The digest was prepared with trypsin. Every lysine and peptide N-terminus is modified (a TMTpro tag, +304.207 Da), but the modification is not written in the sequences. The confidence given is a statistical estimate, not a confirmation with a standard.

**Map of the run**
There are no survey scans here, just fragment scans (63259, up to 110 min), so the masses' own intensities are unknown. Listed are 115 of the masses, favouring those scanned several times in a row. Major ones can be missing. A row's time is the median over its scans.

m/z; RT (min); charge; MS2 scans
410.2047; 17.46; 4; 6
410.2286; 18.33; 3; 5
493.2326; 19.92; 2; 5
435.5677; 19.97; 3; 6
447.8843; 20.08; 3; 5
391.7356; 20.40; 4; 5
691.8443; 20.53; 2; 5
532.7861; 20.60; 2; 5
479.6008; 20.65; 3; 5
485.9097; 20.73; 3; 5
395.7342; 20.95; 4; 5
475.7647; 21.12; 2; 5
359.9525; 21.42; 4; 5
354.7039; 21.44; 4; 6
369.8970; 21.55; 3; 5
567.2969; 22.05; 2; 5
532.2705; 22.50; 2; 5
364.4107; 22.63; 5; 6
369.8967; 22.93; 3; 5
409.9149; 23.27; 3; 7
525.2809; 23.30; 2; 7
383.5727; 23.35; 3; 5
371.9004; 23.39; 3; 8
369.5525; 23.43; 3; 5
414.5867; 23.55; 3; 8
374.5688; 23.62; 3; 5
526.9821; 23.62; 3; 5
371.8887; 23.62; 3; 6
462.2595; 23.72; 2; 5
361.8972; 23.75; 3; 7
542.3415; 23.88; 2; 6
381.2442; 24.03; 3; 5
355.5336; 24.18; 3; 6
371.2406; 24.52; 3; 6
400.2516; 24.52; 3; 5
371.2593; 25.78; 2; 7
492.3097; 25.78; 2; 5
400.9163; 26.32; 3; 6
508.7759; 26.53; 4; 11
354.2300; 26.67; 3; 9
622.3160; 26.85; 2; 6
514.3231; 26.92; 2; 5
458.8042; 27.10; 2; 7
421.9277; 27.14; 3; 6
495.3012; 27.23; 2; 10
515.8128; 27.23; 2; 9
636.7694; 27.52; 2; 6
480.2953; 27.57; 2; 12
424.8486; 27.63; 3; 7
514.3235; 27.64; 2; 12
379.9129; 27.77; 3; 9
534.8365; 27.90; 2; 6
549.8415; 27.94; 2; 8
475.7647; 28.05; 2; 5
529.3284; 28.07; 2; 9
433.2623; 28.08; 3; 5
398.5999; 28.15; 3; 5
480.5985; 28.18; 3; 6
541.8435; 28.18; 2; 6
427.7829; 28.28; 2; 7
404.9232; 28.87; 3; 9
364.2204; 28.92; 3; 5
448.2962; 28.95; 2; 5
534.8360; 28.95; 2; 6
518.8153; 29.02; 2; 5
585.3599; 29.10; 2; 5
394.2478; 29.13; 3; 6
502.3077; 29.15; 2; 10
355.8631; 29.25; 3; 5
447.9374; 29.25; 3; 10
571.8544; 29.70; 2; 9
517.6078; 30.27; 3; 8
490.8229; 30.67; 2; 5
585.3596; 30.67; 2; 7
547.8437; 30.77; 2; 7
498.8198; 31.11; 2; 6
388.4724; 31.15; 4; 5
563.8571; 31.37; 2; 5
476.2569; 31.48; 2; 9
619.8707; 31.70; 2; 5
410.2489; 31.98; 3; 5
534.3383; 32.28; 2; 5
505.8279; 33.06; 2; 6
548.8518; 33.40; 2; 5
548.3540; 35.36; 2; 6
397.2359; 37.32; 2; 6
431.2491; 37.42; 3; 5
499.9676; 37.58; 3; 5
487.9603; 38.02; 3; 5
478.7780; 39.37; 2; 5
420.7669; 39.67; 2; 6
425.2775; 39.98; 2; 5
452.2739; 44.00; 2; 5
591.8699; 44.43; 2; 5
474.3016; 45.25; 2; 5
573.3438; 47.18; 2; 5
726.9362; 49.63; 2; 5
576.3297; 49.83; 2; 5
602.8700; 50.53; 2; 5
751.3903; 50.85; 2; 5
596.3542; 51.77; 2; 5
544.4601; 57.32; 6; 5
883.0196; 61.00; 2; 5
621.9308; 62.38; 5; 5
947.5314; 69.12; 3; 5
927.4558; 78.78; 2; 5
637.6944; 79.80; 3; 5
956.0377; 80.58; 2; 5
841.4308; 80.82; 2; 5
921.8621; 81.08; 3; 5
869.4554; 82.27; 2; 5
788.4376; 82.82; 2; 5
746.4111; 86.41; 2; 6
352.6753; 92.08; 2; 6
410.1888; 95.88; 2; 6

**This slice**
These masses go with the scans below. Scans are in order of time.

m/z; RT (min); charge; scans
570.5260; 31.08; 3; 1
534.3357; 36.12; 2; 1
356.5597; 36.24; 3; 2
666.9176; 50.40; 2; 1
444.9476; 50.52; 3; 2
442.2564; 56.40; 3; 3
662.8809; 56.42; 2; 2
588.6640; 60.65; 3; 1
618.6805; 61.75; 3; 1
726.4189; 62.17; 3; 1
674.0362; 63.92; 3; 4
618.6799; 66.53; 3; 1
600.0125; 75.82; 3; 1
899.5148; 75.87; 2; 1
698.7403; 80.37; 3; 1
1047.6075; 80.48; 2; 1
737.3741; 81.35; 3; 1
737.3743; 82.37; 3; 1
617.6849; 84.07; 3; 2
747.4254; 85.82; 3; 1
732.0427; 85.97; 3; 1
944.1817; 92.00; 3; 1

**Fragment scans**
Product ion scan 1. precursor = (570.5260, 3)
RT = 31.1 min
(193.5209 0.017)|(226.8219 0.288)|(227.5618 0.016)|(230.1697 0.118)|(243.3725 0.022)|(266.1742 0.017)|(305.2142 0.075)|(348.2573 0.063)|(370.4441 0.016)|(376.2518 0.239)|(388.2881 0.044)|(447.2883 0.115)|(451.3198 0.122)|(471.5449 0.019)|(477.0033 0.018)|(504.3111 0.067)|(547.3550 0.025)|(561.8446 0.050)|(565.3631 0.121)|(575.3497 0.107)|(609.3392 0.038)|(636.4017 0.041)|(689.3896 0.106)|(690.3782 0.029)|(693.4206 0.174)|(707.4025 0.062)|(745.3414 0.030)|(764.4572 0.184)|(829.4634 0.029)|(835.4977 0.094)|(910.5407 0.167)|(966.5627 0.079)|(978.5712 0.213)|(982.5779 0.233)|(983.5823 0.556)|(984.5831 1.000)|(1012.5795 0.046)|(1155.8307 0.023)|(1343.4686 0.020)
Peaks accounted for: no assignments
Possible peptides: no confident match

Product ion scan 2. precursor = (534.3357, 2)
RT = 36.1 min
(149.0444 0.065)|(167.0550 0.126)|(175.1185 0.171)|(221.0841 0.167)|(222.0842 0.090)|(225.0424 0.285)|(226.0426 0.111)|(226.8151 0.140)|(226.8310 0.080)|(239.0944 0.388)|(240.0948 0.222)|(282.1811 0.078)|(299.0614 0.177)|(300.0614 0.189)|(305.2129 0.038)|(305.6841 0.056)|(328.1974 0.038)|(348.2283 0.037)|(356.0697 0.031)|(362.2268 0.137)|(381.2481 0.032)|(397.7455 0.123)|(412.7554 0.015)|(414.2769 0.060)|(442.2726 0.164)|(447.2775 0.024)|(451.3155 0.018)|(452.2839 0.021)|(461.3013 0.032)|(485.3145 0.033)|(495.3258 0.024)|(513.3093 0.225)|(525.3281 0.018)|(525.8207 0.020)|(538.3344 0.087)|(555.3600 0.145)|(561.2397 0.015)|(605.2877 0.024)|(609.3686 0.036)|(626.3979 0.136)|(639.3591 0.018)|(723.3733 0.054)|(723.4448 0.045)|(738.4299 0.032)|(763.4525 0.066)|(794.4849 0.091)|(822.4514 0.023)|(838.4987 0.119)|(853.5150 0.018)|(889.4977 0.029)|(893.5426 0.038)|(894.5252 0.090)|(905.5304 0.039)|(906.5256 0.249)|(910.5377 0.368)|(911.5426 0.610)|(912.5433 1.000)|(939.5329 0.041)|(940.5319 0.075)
Peaks accounted for: y1 +R at 175.1185, y5 at 555.3600, y6 +A at 626.3979, b1 +H at 442.2726, b2 +A at 513.3093, b4 +PL at 723.4448, b4^2 at 362.2268, b5 +A at 794.4849, b5^2 at 397.7455, b6 +V at 893.5426, b6^2 at 447.2775, y3-NH3 at 328.1974, y5-NH3 at 538.3344, y6-NH3 at 609.3686, a1 at 414.2769, a2 at 485.3145, p-H2O^2 at 525.3281, p-NH3^2 at 525.8207, int APL at 282.1811, int PLAV at 381.2481, cleaved tag at 305.2129
Possible peptides:
* HAPLAVR	probable

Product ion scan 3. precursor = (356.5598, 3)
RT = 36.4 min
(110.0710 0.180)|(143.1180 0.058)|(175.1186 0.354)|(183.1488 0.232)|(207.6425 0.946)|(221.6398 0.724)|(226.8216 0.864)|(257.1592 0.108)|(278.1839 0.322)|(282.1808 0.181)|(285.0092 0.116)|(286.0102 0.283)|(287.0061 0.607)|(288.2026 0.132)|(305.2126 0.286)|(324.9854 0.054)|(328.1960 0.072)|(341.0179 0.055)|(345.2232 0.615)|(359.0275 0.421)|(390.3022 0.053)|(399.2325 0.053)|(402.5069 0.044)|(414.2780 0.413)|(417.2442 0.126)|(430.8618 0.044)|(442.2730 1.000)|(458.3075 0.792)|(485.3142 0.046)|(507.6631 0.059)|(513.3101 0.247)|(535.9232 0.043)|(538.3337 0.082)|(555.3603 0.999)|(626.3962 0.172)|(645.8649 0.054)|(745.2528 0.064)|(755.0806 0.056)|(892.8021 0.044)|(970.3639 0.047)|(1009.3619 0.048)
Same neutral mass as scan 2, at another charge and at about the same time. Shared peaks include that scan's b1, b2, y1, y5 and y6.
Peaks accounted for: y1 +R at 175.1186, y3 +AV at 345.2232, y4 +L at 458.3075, y5 +P at 555.3603, y5^2 at 278.1839, y6 +A at 626.3962, b1 +H at 442.2730, b1^2 at 221.6398, b2 +A at 513.3101, b2^2 at 257.1592, y3-NH3 at 328.1960, y5-NH3 at 538.3337, a1 at 414.2780, a2 at 485.3142, int APL at 282.1808, imm. H at 110.0710, cleaved tag at 305.2126
Possible peptides:
* HAPLAVR	confident

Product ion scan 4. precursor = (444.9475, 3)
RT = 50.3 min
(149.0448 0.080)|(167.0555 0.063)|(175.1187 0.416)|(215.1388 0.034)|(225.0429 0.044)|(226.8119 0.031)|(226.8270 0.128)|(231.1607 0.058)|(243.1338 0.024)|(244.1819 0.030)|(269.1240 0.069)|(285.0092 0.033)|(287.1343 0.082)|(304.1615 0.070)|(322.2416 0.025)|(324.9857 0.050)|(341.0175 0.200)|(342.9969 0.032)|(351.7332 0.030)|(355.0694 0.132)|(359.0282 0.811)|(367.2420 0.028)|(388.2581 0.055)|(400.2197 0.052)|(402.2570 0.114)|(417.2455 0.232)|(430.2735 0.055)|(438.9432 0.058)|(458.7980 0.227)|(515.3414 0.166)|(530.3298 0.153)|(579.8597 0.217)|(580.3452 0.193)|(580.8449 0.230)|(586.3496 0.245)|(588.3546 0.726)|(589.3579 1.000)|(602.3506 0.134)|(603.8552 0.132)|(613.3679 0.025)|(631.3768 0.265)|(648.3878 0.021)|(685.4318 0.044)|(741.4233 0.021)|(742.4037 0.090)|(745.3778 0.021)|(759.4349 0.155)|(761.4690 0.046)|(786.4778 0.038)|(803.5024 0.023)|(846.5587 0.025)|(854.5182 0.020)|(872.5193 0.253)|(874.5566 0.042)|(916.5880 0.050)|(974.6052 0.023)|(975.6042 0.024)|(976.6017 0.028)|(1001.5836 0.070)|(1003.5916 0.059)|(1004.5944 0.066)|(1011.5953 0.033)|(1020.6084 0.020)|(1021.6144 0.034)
Peaks accounted for: y1 +R at 175.1187, y2 +E at 304.1615, y3 +I at 417.2455, y4 +I at 530.3298, y5 +T at 631.3768, y6 +Q at 759.4349, y7 +L at 872.5193, b1^2 +R at 231.1607, b3^2 +LQ at 351.7332, b4 +T at 803.5024, b4^2 at 402.2570, b5 +I at 916.5880, b5^2 at 458.7980, b6^2 +I at 515.3414, b7^2 +E at 579.8597, y2-NH3 at 287.1343, y3-NH3 at 400.2197, y5-H2O at 613.3679, y6-H2O at 741.4233, y6-NH3 at 742.4037, b3-NH3 at 685.4318, b4-NH3 at 786.4778, p-H2O^3 at 438.9432
Possible peptides:
* RLQTIIER	confident

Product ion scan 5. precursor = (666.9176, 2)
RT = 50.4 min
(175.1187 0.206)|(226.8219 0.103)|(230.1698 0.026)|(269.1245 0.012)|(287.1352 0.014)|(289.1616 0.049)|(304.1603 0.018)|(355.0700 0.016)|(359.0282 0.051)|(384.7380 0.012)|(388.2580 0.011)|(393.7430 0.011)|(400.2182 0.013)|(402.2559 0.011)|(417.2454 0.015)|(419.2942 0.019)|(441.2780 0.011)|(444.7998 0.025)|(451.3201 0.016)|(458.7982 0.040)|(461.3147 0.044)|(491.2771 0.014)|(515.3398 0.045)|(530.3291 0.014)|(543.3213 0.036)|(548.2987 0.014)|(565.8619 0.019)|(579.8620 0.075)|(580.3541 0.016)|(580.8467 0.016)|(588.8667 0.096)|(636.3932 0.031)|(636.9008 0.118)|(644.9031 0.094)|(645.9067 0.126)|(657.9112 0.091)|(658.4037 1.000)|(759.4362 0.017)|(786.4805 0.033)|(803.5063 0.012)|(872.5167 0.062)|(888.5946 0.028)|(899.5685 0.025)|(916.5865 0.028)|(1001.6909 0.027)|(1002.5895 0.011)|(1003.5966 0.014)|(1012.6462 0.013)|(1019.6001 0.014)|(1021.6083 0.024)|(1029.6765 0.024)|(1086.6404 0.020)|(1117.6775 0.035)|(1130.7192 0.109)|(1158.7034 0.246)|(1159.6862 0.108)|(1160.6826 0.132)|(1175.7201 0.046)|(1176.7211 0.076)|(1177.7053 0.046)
Same neutral mass as scan 4, at another charge and at about the same time. Recurring here: scan 4's b6^2, b7^2, y1, y2, y3, y4, y6 and y7.
Peaks accounted for: y1 +R at 175.1187, y2 +E at 304.1603, y3 +I at 417.2454, y4 +I at 530.3291, y6 +QT at 759.4362, y7 +L at 872.5167, b1 +R at 461.3147, b4 +LQT at 803.5063, b4^2 at 402.2559, b5 +I at 916.5865, b5^2 at 458.7982, b6 +I at 1029.6765, b6^2 at 515.3398, b7 +E at 1158.7034, b7^2 at 579.8620, y2-NH3 at 287.1352, y3-NH3 at 400.2182, b4-NH3 at 786.4805, b4-NH3^2 at 393.7430, b5-NH3 at 899.5685, b6-NH3 at 1012.6462, a5 at 888.5946, a7 at 1130.7192, p-H2O^2 at 657.9112, p-NH3^2 at 658.4037
Possible peptides:
* RLQTIIER	confident

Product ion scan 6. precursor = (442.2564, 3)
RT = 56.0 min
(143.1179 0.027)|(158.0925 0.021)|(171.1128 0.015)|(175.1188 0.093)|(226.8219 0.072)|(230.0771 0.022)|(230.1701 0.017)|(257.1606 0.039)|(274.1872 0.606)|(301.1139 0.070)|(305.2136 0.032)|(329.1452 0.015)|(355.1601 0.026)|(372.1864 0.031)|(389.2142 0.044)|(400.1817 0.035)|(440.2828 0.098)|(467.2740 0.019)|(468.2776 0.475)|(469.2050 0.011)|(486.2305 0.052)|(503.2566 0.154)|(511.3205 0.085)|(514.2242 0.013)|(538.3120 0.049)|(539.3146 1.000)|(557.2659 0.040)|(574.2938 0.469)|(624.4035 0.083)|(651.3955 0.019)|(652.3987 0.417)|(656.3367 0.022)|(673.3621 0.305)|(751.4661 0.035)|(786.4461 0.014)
Peaks accounted for: y1 +R at 175.1188, y2 +V at 274.1872, y3 +D at 389.2142, y4 +N at 503.2566, y5 +A at 574.2938, y6 +V at 673.3621, y7 +I at 786.4461, b1 +Y at 468.2776, b2 +A at 539.3146, b3 +I at 652.3987, b4 +V at 751.4661, y1-NH3 at 158.0925, y2-NH3 at 257.1606, y3-NH3 at 372.1864, y4-NH3 at 486.2305, y5-NH3 at 557.2659, y6-NH3 at 656.3367, a1 at 440.2828, a2 at 511.3205, a3 at 624.4035, int VA-CO at 143.1179, int VA at 171.1128, int ND at 230.0771, int AND at 301.1139, int NDV at 329.1452, int VAND at 400.1817, cleaved tag at 305.2136
Possible peptides:
* YAIVANDVR	confident

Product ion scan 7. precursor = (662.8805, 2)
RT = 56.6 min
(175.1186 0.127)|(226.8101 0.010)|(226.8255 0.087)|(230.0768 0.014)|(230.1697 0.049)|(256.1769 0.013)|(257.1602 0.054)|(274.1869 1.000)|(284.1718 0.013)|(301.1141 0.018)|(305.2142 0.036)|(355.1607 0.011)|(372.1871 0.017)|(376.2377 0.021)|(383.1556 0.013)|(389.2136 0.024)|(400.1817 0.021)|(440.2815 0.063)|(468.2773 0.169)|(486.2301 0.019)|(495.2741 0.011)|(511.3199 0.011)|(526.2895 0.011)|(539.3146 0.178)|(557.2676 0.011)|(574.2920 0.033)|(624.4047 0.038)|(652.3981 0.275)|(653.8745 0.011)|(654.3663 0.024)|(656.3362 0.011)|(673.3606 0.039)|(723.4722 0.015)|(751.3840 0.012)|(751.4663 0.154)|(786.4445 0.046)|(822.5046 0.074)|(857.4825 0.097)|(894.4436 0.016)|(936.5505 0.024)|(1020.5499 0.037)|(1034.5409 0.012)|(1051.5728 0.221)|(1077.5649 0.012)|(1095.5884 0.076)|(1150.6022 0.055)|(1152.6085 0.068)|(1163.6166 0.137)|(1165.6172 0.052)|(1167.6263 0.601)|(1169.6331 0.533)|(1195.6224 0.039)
Same neutral mass as scan 6, at another charge. Recurring here: scan 6's b3, b4, y1, y2, y3, y5, y6 and y7.
Peaks accounted for: y1 +R at 175.1186, y2 +V at 274.1869, y3 +D at 389.2136, y5 +AN at 574.2920, y6 +V at 673.3606, y7 +I at 786.4445, y8 +A at 857.4825, b1 +Y at 468.2773, b2 +A at 539.3146, b3 +I at 652.3981, b4 +V at 751.4663, b5 +A at 822.5046, b6 +N at 936.5505, b7 +D at 1051.5728, y2-H2O at 256.1769, y2-NH3 at 257.1602, y3-NH3 at 372.1871, y4-NH3 at 486.2301, y5-NH3 at 557.2676, y6-NH3 at 656.3362, b7-NH3 at 1034.5409, a1 at 440.2815, a2 at 511.3199, a3 at 624.4047, a4 at 723.4722, p-H2O^2 at 653.8745, p-NH3^2 at 654.3663, int ND at 230.0768, int AND at 301.1141, int VAND at 400.1817, cleaved tag at 305.2142
Possible peptides:
* YAIVANDVR	confident

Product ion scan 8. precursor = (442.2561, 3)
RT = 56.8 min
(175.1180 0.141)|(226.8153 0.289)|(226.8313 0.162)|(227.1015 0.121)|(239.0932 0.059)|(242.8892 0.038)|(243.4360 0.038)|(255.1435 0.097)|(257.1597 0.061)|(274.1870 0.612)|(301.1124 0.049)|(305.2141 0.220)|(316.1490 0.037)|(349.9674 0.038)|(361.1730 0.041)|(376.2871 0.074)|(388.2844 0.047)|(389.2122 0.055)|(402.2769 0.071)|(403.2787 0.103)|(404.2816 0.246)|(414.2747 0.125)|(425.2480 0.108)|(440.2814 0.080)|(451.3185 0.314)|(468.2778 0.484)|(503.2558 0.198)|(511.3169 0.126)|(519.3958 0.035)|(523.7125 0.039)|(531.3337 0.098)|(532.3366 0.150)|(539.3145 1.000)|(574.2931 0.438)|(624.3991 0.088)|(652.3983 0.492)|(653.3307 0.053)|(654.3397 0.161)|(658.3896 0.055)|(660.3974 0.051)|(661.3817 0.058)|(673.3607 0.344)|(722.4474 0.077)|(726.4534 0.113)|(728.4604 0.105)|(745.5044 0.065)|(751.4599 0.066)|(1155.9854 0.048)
The same neutral mass as scan 7, at another charge and at about the same time. Shared peaks include scan 7's b2, b3, b4, y1, y2, y3, y5 and y6.
Peaks accounted for: y1 +R at 175.1180, y2 +V at 274.1870, y3 +D at 389.2122, y4 +N at 503.2558, y5 +A at 574.2931, y6 +V at 673.3607, b1 +Y at 468.2778, b2 +A at 539.3145, b3 +I at 652.3983, b4 +V at 751.4599, y2-NH3 at 257.1597, a1 at 440.2814, a2 at 511.3169, a3 at 624.3991, int AND at 301.1124, cleaved tag at 305.2141
Possible peptides:
* YAIVANDVR	confident

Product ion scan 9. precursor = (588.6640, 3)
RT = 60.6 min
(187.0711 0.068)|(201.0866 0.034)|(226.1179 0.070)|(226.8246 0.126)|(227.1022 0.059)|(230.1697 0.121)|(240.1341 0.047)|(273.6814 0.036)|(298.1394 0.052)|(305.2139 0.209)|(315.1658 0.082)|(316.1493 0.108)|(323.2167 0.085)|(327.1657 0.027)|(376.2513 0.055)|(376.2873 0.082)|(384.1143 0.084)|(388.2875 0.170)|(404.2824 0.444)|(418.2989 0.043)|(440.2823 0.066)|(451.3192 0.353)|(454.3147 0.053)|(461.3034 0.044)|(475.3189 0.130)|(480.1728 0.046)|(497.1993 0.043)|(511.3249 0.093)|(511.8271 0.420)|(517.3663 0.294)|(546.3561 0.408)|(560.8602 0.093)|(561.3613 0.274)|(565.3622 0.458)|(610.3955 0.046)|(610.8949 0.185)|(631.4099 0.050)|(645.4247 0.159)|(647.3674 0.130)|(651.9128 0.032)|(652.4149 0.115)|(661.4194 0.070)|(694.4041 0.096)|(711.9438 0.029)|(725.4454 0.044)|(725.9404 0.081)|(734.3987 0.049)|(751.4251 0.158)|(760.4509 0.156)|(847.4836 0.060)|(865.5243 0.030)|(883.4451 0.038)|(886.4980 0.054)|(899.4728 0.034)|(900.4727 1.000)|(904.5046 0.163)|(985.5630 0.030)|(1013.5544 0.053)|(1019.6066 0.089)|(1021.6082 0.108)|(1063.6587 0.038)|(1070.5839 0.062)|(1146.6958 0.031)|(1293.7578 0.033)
Peaks accounted for: y1 +K at 451.3192, y2 +N at 565.3622, y3 +E at 694.4041, y4 +G at 751.4251, b1 +V at 404.2824, b2 +L at 517.3663, b3 +N at 631.4099, b6 +N[Ammonia-loss]GD at 900.4727, b7 +L at 1013.5544, b8 +G at 1070.5839, y4-NH3 at 734.3987, y5-NH3 at 847.4836, b6-NH3 at 883.4451, a1 at 376.2873, a7 at 985.5630, int NN[Ammonia-loss]GD at 384.1143, cleaved tag at 305.2139
Possible peptides:
* VLNN[Ammonia-loss]GDLGENK	likely

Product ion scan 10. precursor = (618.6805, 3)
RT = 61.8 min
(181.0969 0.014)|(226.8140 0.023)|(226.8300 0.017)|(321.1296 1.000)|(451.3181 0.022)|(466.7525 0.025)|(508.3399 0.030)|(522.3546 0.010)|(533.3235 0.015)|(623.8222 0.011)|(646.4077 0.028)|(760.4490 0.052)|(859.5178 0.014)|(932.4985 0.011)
Peaks accounted for: y1 +K at 451.3181, y2 +G at 508.3399, b2 +LD at 533.3235, b3 +L at 646.4077, b4 +N at 760.4490, b5 +V at 859.5178
Possible peptides:
* LDLNVPM[Oxidation]ENGK	probable

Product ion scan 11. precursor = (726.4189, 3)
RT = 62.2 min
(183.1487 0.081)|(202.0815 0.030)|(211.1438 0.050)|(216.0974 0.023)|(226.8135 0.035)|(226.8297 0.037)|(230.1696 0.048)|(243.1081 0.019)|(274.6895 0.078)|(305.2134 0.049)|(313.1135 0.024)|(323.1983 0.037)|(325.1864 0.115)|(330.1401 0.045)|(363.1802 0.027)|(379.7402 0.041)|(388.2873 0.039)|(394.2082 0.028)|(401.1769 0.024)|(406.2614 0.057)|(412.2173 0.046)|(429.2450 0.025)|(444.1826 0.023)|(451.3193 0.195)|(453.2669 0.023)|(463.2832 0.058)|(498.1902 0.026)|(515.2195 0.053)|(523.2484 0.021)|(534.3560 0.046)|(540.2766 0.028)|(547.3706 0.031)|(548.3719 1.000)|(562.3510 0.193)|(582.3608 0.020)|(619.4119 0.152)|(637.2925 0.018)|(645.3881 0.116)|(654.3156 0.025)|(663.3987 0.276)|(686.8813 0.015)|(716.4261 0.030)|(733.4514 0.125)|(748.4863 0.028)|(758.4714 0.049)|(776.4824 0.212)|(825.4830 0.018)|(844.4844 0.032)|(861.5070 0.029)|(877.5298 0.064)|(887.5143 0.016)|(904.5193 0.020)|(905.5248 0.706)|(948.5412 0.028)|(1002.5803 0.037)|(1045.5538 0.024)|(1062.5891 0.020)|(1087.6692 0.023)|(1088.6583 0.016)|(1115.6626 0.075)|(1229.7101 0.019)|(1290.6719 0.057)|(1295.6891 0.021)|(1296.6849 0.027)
Peaks accounted for: y1 +K at 451.3193, y2 +P at 548.3719, y2^2 at 274.6895, y3 +A at 619.4119, y4 +N at 733.4514, y5 +Q at 861.5070, y6 +S at 948.5412, y7 +N at 1062.5891, b1 +T at 406.2614, b2 +G at 463.2832, b3 +V at 562.3510, b4 +T at 663.3987, b5 +L at 776.4824, b6 +E at 905.5248, b7 +P at 1002.5803, b8 +I at 1115.6626, b9 +N at 1229.7101, y4-NH3 at 716.4261, y5-NH3 at 844.4844, y7-NH3 at 1045.5538, b4-H2O at 645.3881, b5-H2O at 758.4714, b6-H2O at 887.5143, a3 at 534.3560, a5 at 748.4863, a6 at 877.5298, a8 at 1087.6692, int PI-CO at 183.1487, int NS at 202.0815, int PI at 211.1438, int SQ at 216.0974, int QN at 243.1081, int PIN at 325.1864, int NSQ at 330.1401, int SQNA at 401.1769, int PINS at 412.2173, int NSQN at 444.1826, int LEPI at 453.2669, int PINSQ at 540.2766, int PINSQN at 654.3156, cleaved tag at 305.2134
Possible peptides:
* TGVTLEPINSQNAPK	confident

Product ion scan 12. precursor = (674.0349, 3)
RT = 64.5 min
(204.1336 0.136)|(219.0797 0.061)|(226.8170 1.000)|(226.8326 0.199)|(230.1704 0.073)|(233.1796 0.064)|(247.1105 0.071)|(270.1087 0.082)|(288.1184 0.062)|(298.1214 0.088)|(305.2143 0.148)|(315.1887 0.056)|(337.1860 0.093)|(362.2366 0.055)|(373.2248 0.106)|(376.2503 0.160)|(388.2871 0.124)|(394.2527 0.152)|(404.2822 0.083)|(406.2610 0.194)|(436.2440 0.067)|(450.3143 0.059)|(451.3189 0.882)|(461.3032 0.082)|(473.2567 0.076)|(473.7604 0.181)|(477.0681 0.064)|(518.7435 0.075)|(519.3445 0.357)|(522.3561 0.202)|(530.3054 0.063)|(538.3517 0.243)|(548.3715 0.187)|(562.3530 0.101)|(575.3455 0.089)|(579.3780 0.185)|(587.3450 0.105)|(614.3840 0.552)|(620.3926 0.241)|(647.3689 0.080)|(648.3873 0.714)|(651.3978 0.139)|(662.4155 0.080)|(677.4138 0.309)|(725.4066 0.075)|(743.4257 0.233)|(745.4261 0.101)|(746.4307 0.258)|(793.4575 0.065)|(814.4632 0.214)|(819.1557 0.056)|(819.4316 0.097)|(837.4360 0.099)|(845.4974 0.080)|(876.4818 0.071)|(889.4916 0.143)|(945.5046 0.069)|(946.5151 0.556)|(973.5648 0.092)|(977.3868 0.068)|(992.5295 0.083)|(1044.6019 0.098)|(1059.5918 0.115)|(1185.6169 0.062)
Peaks accounted for: y1 +K at 451.3189, y2 +Y at 614.3840, y3 +E at 743.4257, y4 +A at 814.4632, b1 +T at 406.2610, b2 +I at 519.3445, b3 +T at 620.3926, b4 +G at 677.4138, b6 +PN[Deamidated] at 889.4916, b7 +G at 946.5151, b8 +L at 1059.5918, y3-H2O at 725.4066, int GPN[Deamidated] at 270.1087, cleaved tag at 305.2143
Possible peptides:
* TITGPN[Deamidated]GLM[Oxidation]AEYK	confident

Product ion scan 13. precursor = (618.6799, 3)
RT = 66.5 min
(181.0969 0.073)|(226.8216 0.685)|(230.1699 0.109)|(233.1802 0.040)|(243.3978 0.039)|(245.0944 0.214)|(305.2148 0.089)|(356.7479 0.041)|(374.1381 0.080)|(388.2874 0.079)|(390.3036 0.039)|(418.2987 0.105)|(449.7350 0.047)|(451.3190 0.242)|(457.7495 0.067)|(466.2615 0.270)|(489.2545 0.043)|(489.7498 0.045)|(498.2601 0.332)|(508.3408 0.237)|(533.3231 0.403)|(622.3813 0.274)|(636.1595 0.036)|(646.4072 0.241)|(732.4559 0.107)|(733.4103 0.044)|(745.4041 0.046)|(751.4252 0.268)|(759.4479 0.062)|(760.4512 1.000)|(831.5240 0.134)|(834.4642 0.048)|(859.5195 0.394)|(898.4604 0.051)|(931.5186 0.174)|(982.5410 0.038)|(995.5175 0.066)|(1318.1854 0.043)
Same precursor as scan 10, but 5 min later. Shared peaks include scan 10's b2, b3, b4, b5, y1 and y2.
Peaks accounted for: y1 +K at 451.3190, y2 +G at 508.3408, y3 +N at 622.3813, y4 +E at 751.4252, y5 +M[Oxidation] at 898.4604, y5^2 at 449.7350, y6 +P at 995.5175, y6^2 at 498.2601, b1 +L at 418.2987, b2 +D at 533.3231, b3 +L at 646.4072, b4 +N at 760.4512, b5 +V at 859.5195, y4-H2O at 733.4103, y5-CH4SO at 834.4642, y6-CH4SO at 931.5186, y6-CH4SO^2 at 466.2615, y6-H2O^2 at 489.2545, y6-NH3^2 at 489.7498, a1 at 390.3036, a4 at 732.4559, a5 at 831.5240, int PM[Oxidation] at 245.0944, int PM[Oxidation]E at 374.1381, cleaved tag at 305.2148
Possible peptides:
* LDLNVPM[Oxidation]ENGK	confident

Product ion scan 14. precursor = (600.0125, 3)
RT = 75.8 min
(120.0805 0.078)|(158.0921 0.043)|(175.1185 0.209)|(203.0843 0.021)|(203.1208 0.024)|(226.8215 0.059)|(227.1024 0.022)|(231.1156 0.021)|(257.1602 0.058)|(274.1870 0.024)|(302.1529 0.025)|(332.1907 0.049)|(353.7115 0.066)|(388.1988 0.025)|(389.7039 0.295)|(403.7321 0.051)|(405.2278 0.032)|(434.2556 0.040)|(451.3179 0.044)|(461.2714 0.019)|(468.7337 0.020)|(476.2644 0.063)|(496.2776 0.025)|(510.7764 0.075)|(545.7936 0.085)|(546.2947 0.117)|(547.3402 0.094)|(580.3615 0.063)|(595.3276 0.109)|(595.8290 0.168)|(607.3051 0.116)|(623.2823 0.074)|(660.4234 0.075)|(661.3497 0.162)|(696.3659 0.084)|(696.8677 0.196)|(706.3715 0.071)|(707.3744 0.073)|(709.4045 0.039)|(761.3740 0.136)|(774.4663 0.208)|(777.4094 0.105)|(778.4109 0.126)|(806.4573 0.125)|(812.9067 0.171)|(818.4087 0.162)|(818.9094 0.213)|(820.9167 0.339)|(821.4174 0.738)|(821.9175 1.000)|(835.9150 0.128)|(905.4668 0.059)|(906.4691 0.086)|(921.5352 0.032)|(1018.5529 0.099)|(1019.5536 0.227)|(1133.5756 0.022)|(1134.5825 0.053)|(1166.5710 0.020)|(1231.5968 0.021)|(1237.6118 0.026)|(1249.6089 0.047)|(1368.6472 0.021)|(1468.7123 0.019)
Peaks accounted for: y1 +K at 451.3179, y2 +E at 580.3615, y3 +E at 709.4045, y4 +P at 806.4573, y4^2 at 403.7321, b1 +E at 434.2556, b2 +I at 547.3402, b3 +L at 660.4234, b4 +N at 774.4663, b5 +F at 921.5352, imm. F at 120.0805
Possible peptides:
* EILNFAPEEK	probable
Likely interfering peptide: SRDDLQAVMAMVR [z=3] - y1 at 175.1185, y2 at 274.1870, y3 at 405.2278, y4 at 476.2644, y5 at 607.3051, y6 at 706.3715, y7 at 777.4094, y8 at 905.4668, y9 at 1018.5529, y10 at 1133.5756

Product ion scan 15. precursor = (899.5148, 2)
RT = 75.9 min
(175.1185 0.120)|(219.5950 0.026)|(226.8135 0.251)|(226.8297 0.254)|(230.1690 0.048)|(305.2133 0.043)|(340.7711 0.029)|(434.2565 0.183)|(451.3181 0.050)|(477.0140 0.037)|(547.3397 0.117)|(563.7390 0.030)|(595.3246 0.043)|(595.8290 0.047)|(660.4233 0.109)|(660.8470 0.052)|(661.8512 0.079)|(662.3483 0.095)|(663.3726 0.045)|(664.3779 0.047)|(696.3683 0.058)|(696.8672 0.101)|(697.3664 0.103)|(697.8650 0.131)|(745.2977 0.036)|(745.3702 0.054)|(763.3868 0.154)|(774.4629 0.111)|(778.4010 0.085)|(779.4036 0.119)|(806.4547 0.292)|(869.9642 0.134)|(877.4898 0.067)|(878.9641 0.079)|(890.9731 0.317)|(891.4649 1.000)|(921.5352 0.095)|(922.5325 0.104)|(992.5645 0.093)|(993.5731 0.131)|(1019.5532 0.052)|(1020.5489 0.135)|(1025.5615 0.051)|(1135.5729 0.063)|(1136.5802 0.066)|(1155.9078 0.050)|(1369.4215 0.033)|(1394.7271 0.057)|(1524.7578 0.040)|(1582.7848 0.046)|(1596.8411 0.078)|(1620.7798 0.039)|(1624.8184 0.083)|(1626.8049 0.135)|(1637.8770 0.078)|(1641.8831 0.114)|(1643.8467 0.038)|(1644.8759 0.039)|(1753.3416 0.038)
The same neutral mass as scan 14, at another charge and at about the same time. The peaks in common include scan 14's b1, b2, b3, b4, b5, y1 and y4.
Peaks accounted for: y1 +K at 451.3181, y4 +PEE at 806.4547, y5 +A at 877.4898, b1 +E at 434.2565, b2 +I at 547.3397, b3 +L at 660.4233, b4 +N at 774.4629, b5 +F at 921.5352, b6 +A at 992.5645, cleaved tag at 305.2133, b5 isotope at 922.5325
Possible peptides:
* EILNFAPEEK	confident

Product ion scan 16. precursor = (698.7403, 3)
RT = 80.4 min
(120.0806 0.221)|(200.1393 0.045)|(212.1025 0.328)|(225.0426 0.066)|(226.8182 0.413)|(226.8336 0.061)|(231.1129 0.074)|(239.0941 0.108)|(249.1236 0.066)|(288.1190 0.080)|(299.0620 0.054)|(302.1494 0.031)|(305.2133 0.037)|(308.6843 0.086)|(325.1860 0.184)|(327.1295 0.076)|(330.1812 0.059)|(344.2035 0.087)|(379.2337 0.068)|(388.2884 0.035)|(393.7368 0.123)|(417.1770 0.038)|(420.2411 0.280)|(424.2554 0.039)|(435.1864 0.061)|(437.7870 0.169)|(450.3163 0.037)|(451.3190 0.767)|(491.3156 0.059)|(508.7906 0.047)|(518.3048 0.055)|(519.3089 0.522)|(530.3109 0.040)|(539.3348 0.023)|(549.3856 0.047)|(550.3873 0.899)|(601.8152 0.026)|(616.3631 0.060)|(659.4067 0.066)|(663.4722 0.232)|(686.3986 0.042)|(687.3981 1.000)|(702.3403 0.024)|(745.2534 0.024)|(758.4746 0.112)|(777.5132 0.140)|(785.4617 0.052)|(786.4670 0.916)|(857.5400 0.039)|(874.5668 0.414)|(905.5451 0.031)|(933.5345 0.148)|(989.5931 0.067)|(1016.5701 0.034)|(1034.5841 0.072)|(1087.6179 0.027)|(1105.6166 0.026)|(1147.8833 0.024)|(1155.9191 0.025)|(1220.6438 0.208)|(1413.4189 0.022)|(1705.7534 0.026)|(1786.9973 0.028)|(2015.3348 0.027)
Peaks accounted for: y1 +K at 451.3190, y2 +V at 550.3873, y3 +I at 663.4722, y4 +N at 777.5132, y5 +P at 874.5668, y5^2 at 437.7870, y6 +D at 989.5931, b1 +D at 420.2411, b2 +V at 519.3089, b3 +P at 616.3631, b4 +A at 687.3981, b5 +V at 786.4670, b6 +F at 933.5345, b7 +T at 1034.5841, b8 +A at 1105.6166, b9 +D at 1220.6438, y5-NH3 at 857.5400, b7-H2O at 1016.5701, b8-H2O at 1087.6179, a2 at 491.3156, a4 at 659.4067, a5 at 758.4746, a6 at 905.5451, int PN at 212.1025, int FT-H2O at 231.1129, int FT at 249.1236, int TAD at 288.1190, int PNI at 325.1860, int DPN at 327.1295, int PNIV at 424.2554, int FTAD at 435.1864, imm. F at 120.0806, cleaved tag at 305.2133
Possible peptides:
* DVPAVFTADPNIVK	confident

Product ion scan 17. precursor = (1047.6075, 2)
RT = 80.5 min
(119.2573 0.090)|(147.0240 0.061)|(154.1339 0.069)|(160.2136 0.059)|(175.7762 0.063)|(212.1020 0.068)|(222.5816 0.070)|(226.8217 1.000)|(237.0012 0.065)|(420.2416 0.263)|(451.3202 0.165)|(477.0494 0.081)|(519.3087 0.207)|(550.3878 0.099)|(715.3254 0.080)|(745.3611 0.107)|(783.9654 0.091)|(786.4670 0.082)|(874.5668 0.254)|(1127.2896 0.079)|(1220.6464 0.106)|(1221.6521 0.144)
The same neutral mass as scan 16, at another charge and at about the same time. The peaks in common include that scan's b1, b2, b5, b9, y1, y2 and y5.
Peaks accounted for: y1 +K at 451.3202, y2 +V at 550.3878, y5 +PNI at 874.5668, b1 +D at 420.2416, b2 +V at 519.3087, b5 +PAV at 786.4670, b9 at 1220.6464, b9 isotope at 1221.6521
Possible peptides:
* DVPAVFTADPNIVK	probable

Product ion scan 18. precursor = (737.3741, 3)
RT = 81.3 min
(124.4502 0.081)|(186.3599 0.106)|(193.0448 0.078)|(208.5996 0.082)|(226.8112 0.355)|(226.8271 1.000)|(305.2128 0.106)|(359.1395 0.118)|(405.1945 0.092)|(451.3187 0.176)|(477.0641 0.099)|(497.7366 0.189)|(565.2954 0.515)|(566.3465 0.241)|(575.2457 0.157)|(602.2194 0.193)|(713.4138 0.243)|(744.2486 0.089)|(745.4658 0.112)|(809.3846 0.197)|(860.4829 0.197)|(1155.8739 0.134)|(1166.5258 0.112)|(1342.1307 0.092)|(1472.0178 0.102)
Peaks accounted for: y1 +K at 451.3187, y2 +D at 566.3465, y3 +F at 713.4138, y4 +F at 860.4829, b2 +ME at 565.2954, b4 +PM[Oxidation] at 809.3846, int PM[Oxidation]N at 359.1395, int PM[Oxidation]NAGD at 602.2194, cleaved tag at 305.2128
Possible peptides:
* MEPM[Oxidation]NAGDLAFFDK	possible
* MEPM[Oxidation]NAGDIAFFDK	possible

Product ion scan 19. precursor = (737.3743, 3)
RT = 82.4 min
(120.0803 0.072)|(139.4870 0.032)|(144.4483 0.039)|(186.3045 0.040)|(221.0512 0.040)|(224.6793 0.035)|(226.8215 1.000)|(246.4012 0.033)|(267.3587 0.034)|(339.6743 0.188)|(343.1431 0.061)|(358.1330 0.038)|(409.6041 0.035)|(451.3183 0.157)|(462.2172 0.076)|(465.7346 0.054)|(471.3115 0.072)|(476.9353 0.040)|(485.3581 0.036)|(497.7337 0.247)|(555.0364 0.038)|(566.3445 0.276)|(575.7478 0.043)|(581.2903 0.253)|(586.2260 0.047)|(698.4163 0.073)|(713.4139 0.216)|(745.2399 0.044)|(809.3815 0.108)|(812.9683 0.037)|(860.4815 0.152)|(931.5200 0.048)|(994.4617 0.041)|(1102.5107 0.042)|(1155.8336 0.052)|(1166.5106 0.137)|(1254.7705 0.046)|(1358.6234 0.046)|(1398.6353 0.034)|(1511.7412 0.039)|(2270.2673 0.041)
Peaks accounted for: y1 +K at 451.3183, y2 +D at 566.3445, y3 +F at 713.4139, y4 +F at 860.4815, y5 +A at 931.5200, b2 +M[Oxidation]E at 581.2903, b4 +PM at 809.3815, b6 +NA at 994.4617, b8 +GD at 1166.5106, b8-CH4SO at 1102.5107, int PMN at 343.1431, int NAGD at 358.1330, int PMNAGD at 586.2260, imm. F at 120.0803
Possible peptides:
* M[Oxidation]EPMNAGDLAFFDK	possible
* M[Oxidation]EPMNAGDIAFFDK	possible

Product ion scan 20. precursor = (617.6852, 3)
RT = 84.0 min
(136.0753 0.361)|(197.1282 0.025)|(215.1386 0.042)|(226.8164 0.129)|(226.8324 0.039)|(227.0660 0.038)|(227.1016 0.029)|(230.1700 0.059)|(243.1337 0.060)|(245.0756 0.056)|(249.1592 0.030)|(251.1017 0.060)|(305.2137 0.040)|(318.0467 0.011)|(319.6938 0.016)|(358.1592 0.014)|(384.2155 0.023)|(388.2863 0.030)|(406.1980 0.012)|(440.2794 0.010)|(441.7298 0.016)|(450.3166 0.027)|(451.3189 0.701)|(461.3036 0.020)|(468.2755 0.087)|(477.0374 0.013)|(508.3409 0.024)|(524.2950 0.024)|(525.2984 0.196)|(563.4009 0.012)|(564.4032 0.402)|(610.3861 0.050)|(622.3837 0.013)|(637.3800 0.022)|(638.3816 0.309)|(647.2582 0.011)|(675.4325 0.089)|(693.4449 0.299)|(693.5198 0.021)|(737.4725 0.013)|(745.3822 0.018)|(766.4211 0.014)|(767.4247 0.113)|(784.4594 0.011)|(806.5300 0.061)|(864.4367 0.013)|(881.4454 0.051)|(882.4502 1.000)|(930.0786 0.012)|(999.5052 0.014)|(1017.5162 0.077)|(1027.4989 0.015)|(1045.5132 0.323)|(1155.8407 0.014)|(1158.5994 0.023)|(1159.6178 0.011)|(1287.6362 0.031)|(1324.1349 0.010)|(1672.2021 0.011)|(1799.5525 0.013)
Peaks accounted for: y1 +K at 451.3189, y2 +I at 564.4032, y3 +E at 693.4449, y4 +L at 806.5300, b1 +Y at 468.2755, b2 +G at 525.2984, b3 +I at 638.3816, b4 +E at 767.4247, b5 +D at 882.4502, b6 +Y at 1045.5132, b7 +L at 1158.5994, b8 +E at 1287.6362, y3-H2O at 675.4325, b5-H2O at 864.4367, b6-H2O at 1027.4989, a1 at 440.2794, a3 at 610.3861, a6 at 1017.5162, int IE-CO at 215.1386, int ED-H2O at 227.0660, int IE at 243.1337, int ED at 245.0756, int IED at 358.1592, int YLE at 406.1980, imm. Y at 136.0753, cleaved tag at 305.2137
Possible peptides:
* YGIEDYLEIK	confident

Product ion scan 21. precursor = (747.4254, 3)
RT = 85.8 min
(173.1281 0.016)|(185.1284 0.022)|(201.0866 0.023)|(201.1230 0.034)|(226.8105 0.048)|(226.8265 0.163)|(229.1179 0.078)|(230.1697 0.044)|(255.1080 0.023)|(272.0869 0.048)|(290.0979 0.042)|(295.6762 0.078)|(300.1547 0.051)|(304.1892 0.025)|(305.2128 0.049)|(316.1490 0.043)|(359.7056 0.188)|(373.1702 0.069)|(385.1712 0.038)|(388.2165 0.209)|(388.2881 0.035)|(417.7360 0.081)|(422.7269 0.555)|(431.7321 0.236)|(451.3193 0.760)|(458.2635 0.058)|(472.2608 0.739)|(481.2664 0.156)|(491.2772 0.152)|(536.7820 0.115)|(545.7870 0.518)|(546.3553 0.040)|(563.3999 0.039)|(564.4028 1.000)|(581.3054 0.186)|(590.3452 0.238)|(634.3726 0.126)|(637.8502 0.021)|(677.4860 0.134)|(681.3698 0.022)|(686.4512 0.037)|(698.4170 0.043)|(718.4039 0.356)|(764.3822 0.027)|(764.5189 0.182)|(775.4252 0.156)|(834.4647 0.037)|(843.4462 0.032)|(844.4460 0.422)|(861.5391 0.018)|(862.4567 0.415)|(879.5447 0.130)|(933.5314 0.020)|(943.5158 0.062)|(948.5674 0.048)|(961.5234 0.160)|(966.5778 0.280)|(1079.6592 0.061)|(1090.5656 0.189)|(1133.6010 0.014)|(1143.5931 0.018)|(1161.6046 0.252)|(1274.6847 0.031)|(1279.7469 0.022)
Peaks accounted for: y1 +K at 451.3193, y2 +L at 564.4028, y3 +L at 677.4860, y4 +S at 764.5189, y5 +D at 879.5447, y6 +S at 966.5778, y7 +I at 1079.6592, y9 +EA at 1279.7469, b2 +AD at 491.2772, b3 +V at 590.3452, b4 +Q at 718.4039, b5 +G at 775.4252, b6 +S at 862.4567, b7 +V at 961.5234, b8 +E at 1090.5656, b9 +A at 1161.6046, b10 +I at 1274.6847, y5-H2O at 861.5391, y6-H2O at 948.5674, b6-H2O at 844.4460, b7-H2O at 943.5158, b9-H2O at 1143.5931, a6 at 834.4647, a7 at 933.5314, int IS-CO at 173.1281, int AI at 185.1284, int EA at 201.0866, int IS at 201.1230, int VE at 229.1179, int SDS-H2O at 272.0869, int SDS at 290.0979, int VEA at 300.1547, int SVE at 316.1490, int GSVE at 373.1702, cleaved tag at 305.2128
Possible peptides:
* ADVQGSVEAISDSLLK	confident

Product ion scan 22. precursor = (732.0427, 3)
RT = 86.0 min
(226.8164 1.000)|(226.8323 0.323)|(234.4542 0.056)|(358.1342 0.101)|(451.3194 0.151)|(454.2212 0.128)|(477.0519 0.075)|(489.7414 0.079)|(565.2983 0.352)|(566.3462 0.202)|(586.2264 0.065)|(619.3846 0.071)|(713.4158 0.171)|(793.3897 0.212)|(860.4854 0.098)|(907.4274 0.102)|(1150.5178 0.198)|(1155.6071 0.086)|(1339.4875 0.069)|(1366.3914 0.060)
Peaks accounted for: y1 +K at 451.3194, y2 +D at 566.3462, y3 +F at 713.4158, y4 +F at 860.4854, b2 +ME at 565.2983, b4 +PM at 793.3897, b5 +N at 907.4274, b8 +AGD at 1150.5178, int NAGD at 358.1342, int PMNAGD at 586.2264
Possible peptides:
* MEPMNAGDLAFFDK	possible
* MEPMNAGDIAFFDK	possible

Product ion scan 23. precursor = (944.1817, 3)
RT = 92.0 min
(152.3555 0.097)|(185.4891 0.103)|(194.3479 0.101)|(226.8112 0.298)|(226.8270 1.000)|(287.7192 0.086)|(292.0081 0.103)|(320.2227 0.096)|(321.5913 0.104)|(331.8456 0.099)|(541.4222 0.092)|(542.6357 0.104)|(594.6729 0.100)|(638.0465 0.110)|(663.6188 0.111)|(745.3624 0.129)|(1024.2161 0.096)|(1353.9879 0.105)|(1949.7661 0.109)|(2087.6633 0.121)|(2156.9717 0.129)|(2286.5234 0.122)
Peaks accounted for: no assignments
Possible peptides: unassigned

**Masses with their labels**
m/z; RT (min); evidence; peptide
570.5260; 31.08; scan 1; not assigned
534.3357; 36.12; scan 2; HAPLAVR
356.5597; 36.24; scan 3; HAPLAVR
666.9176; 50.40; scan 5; RLQTIIER
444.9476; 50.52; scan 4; RLQTIIER
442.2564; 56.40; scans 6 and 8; YAIVANDVR
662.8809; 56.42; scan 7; YAIVANDVR
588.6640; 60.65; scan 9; VLNN[Ammonia-loss]GDLGENK (uncertain)
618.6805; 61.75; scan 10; LDLNVPM[Oxidation]ENGK
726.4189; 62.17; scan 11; TGVTLEPINSQNAPK
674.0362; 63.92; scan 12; TITGPN[Deamidated]GLM[Oxidation]AEYK
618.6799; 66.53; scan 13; LDLNVPM[Oxidation]ENGK
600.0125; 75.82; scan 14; EILNFAPEEK
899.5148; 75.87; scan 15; EILNFAPEEK
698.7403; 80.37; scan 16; DVPAVFTADPNIVK
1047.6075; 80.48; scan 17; DVPAVFTADPNIVK
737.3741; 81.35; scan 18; MEPM[Oxidation]NAGDLAFFDK (I or L uncertain)
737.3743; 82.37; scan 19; M[Oxidation]EPMNAGDLAFFDK (I or L uncertain)
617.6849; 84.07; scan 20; YGIEDYLEIK
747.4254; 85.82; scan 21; ADVQGSVEAISDSLLK
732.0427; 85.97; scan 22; MEPMNAGDLAFFDK (I or L uncertain)
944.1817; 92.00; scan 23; not assigned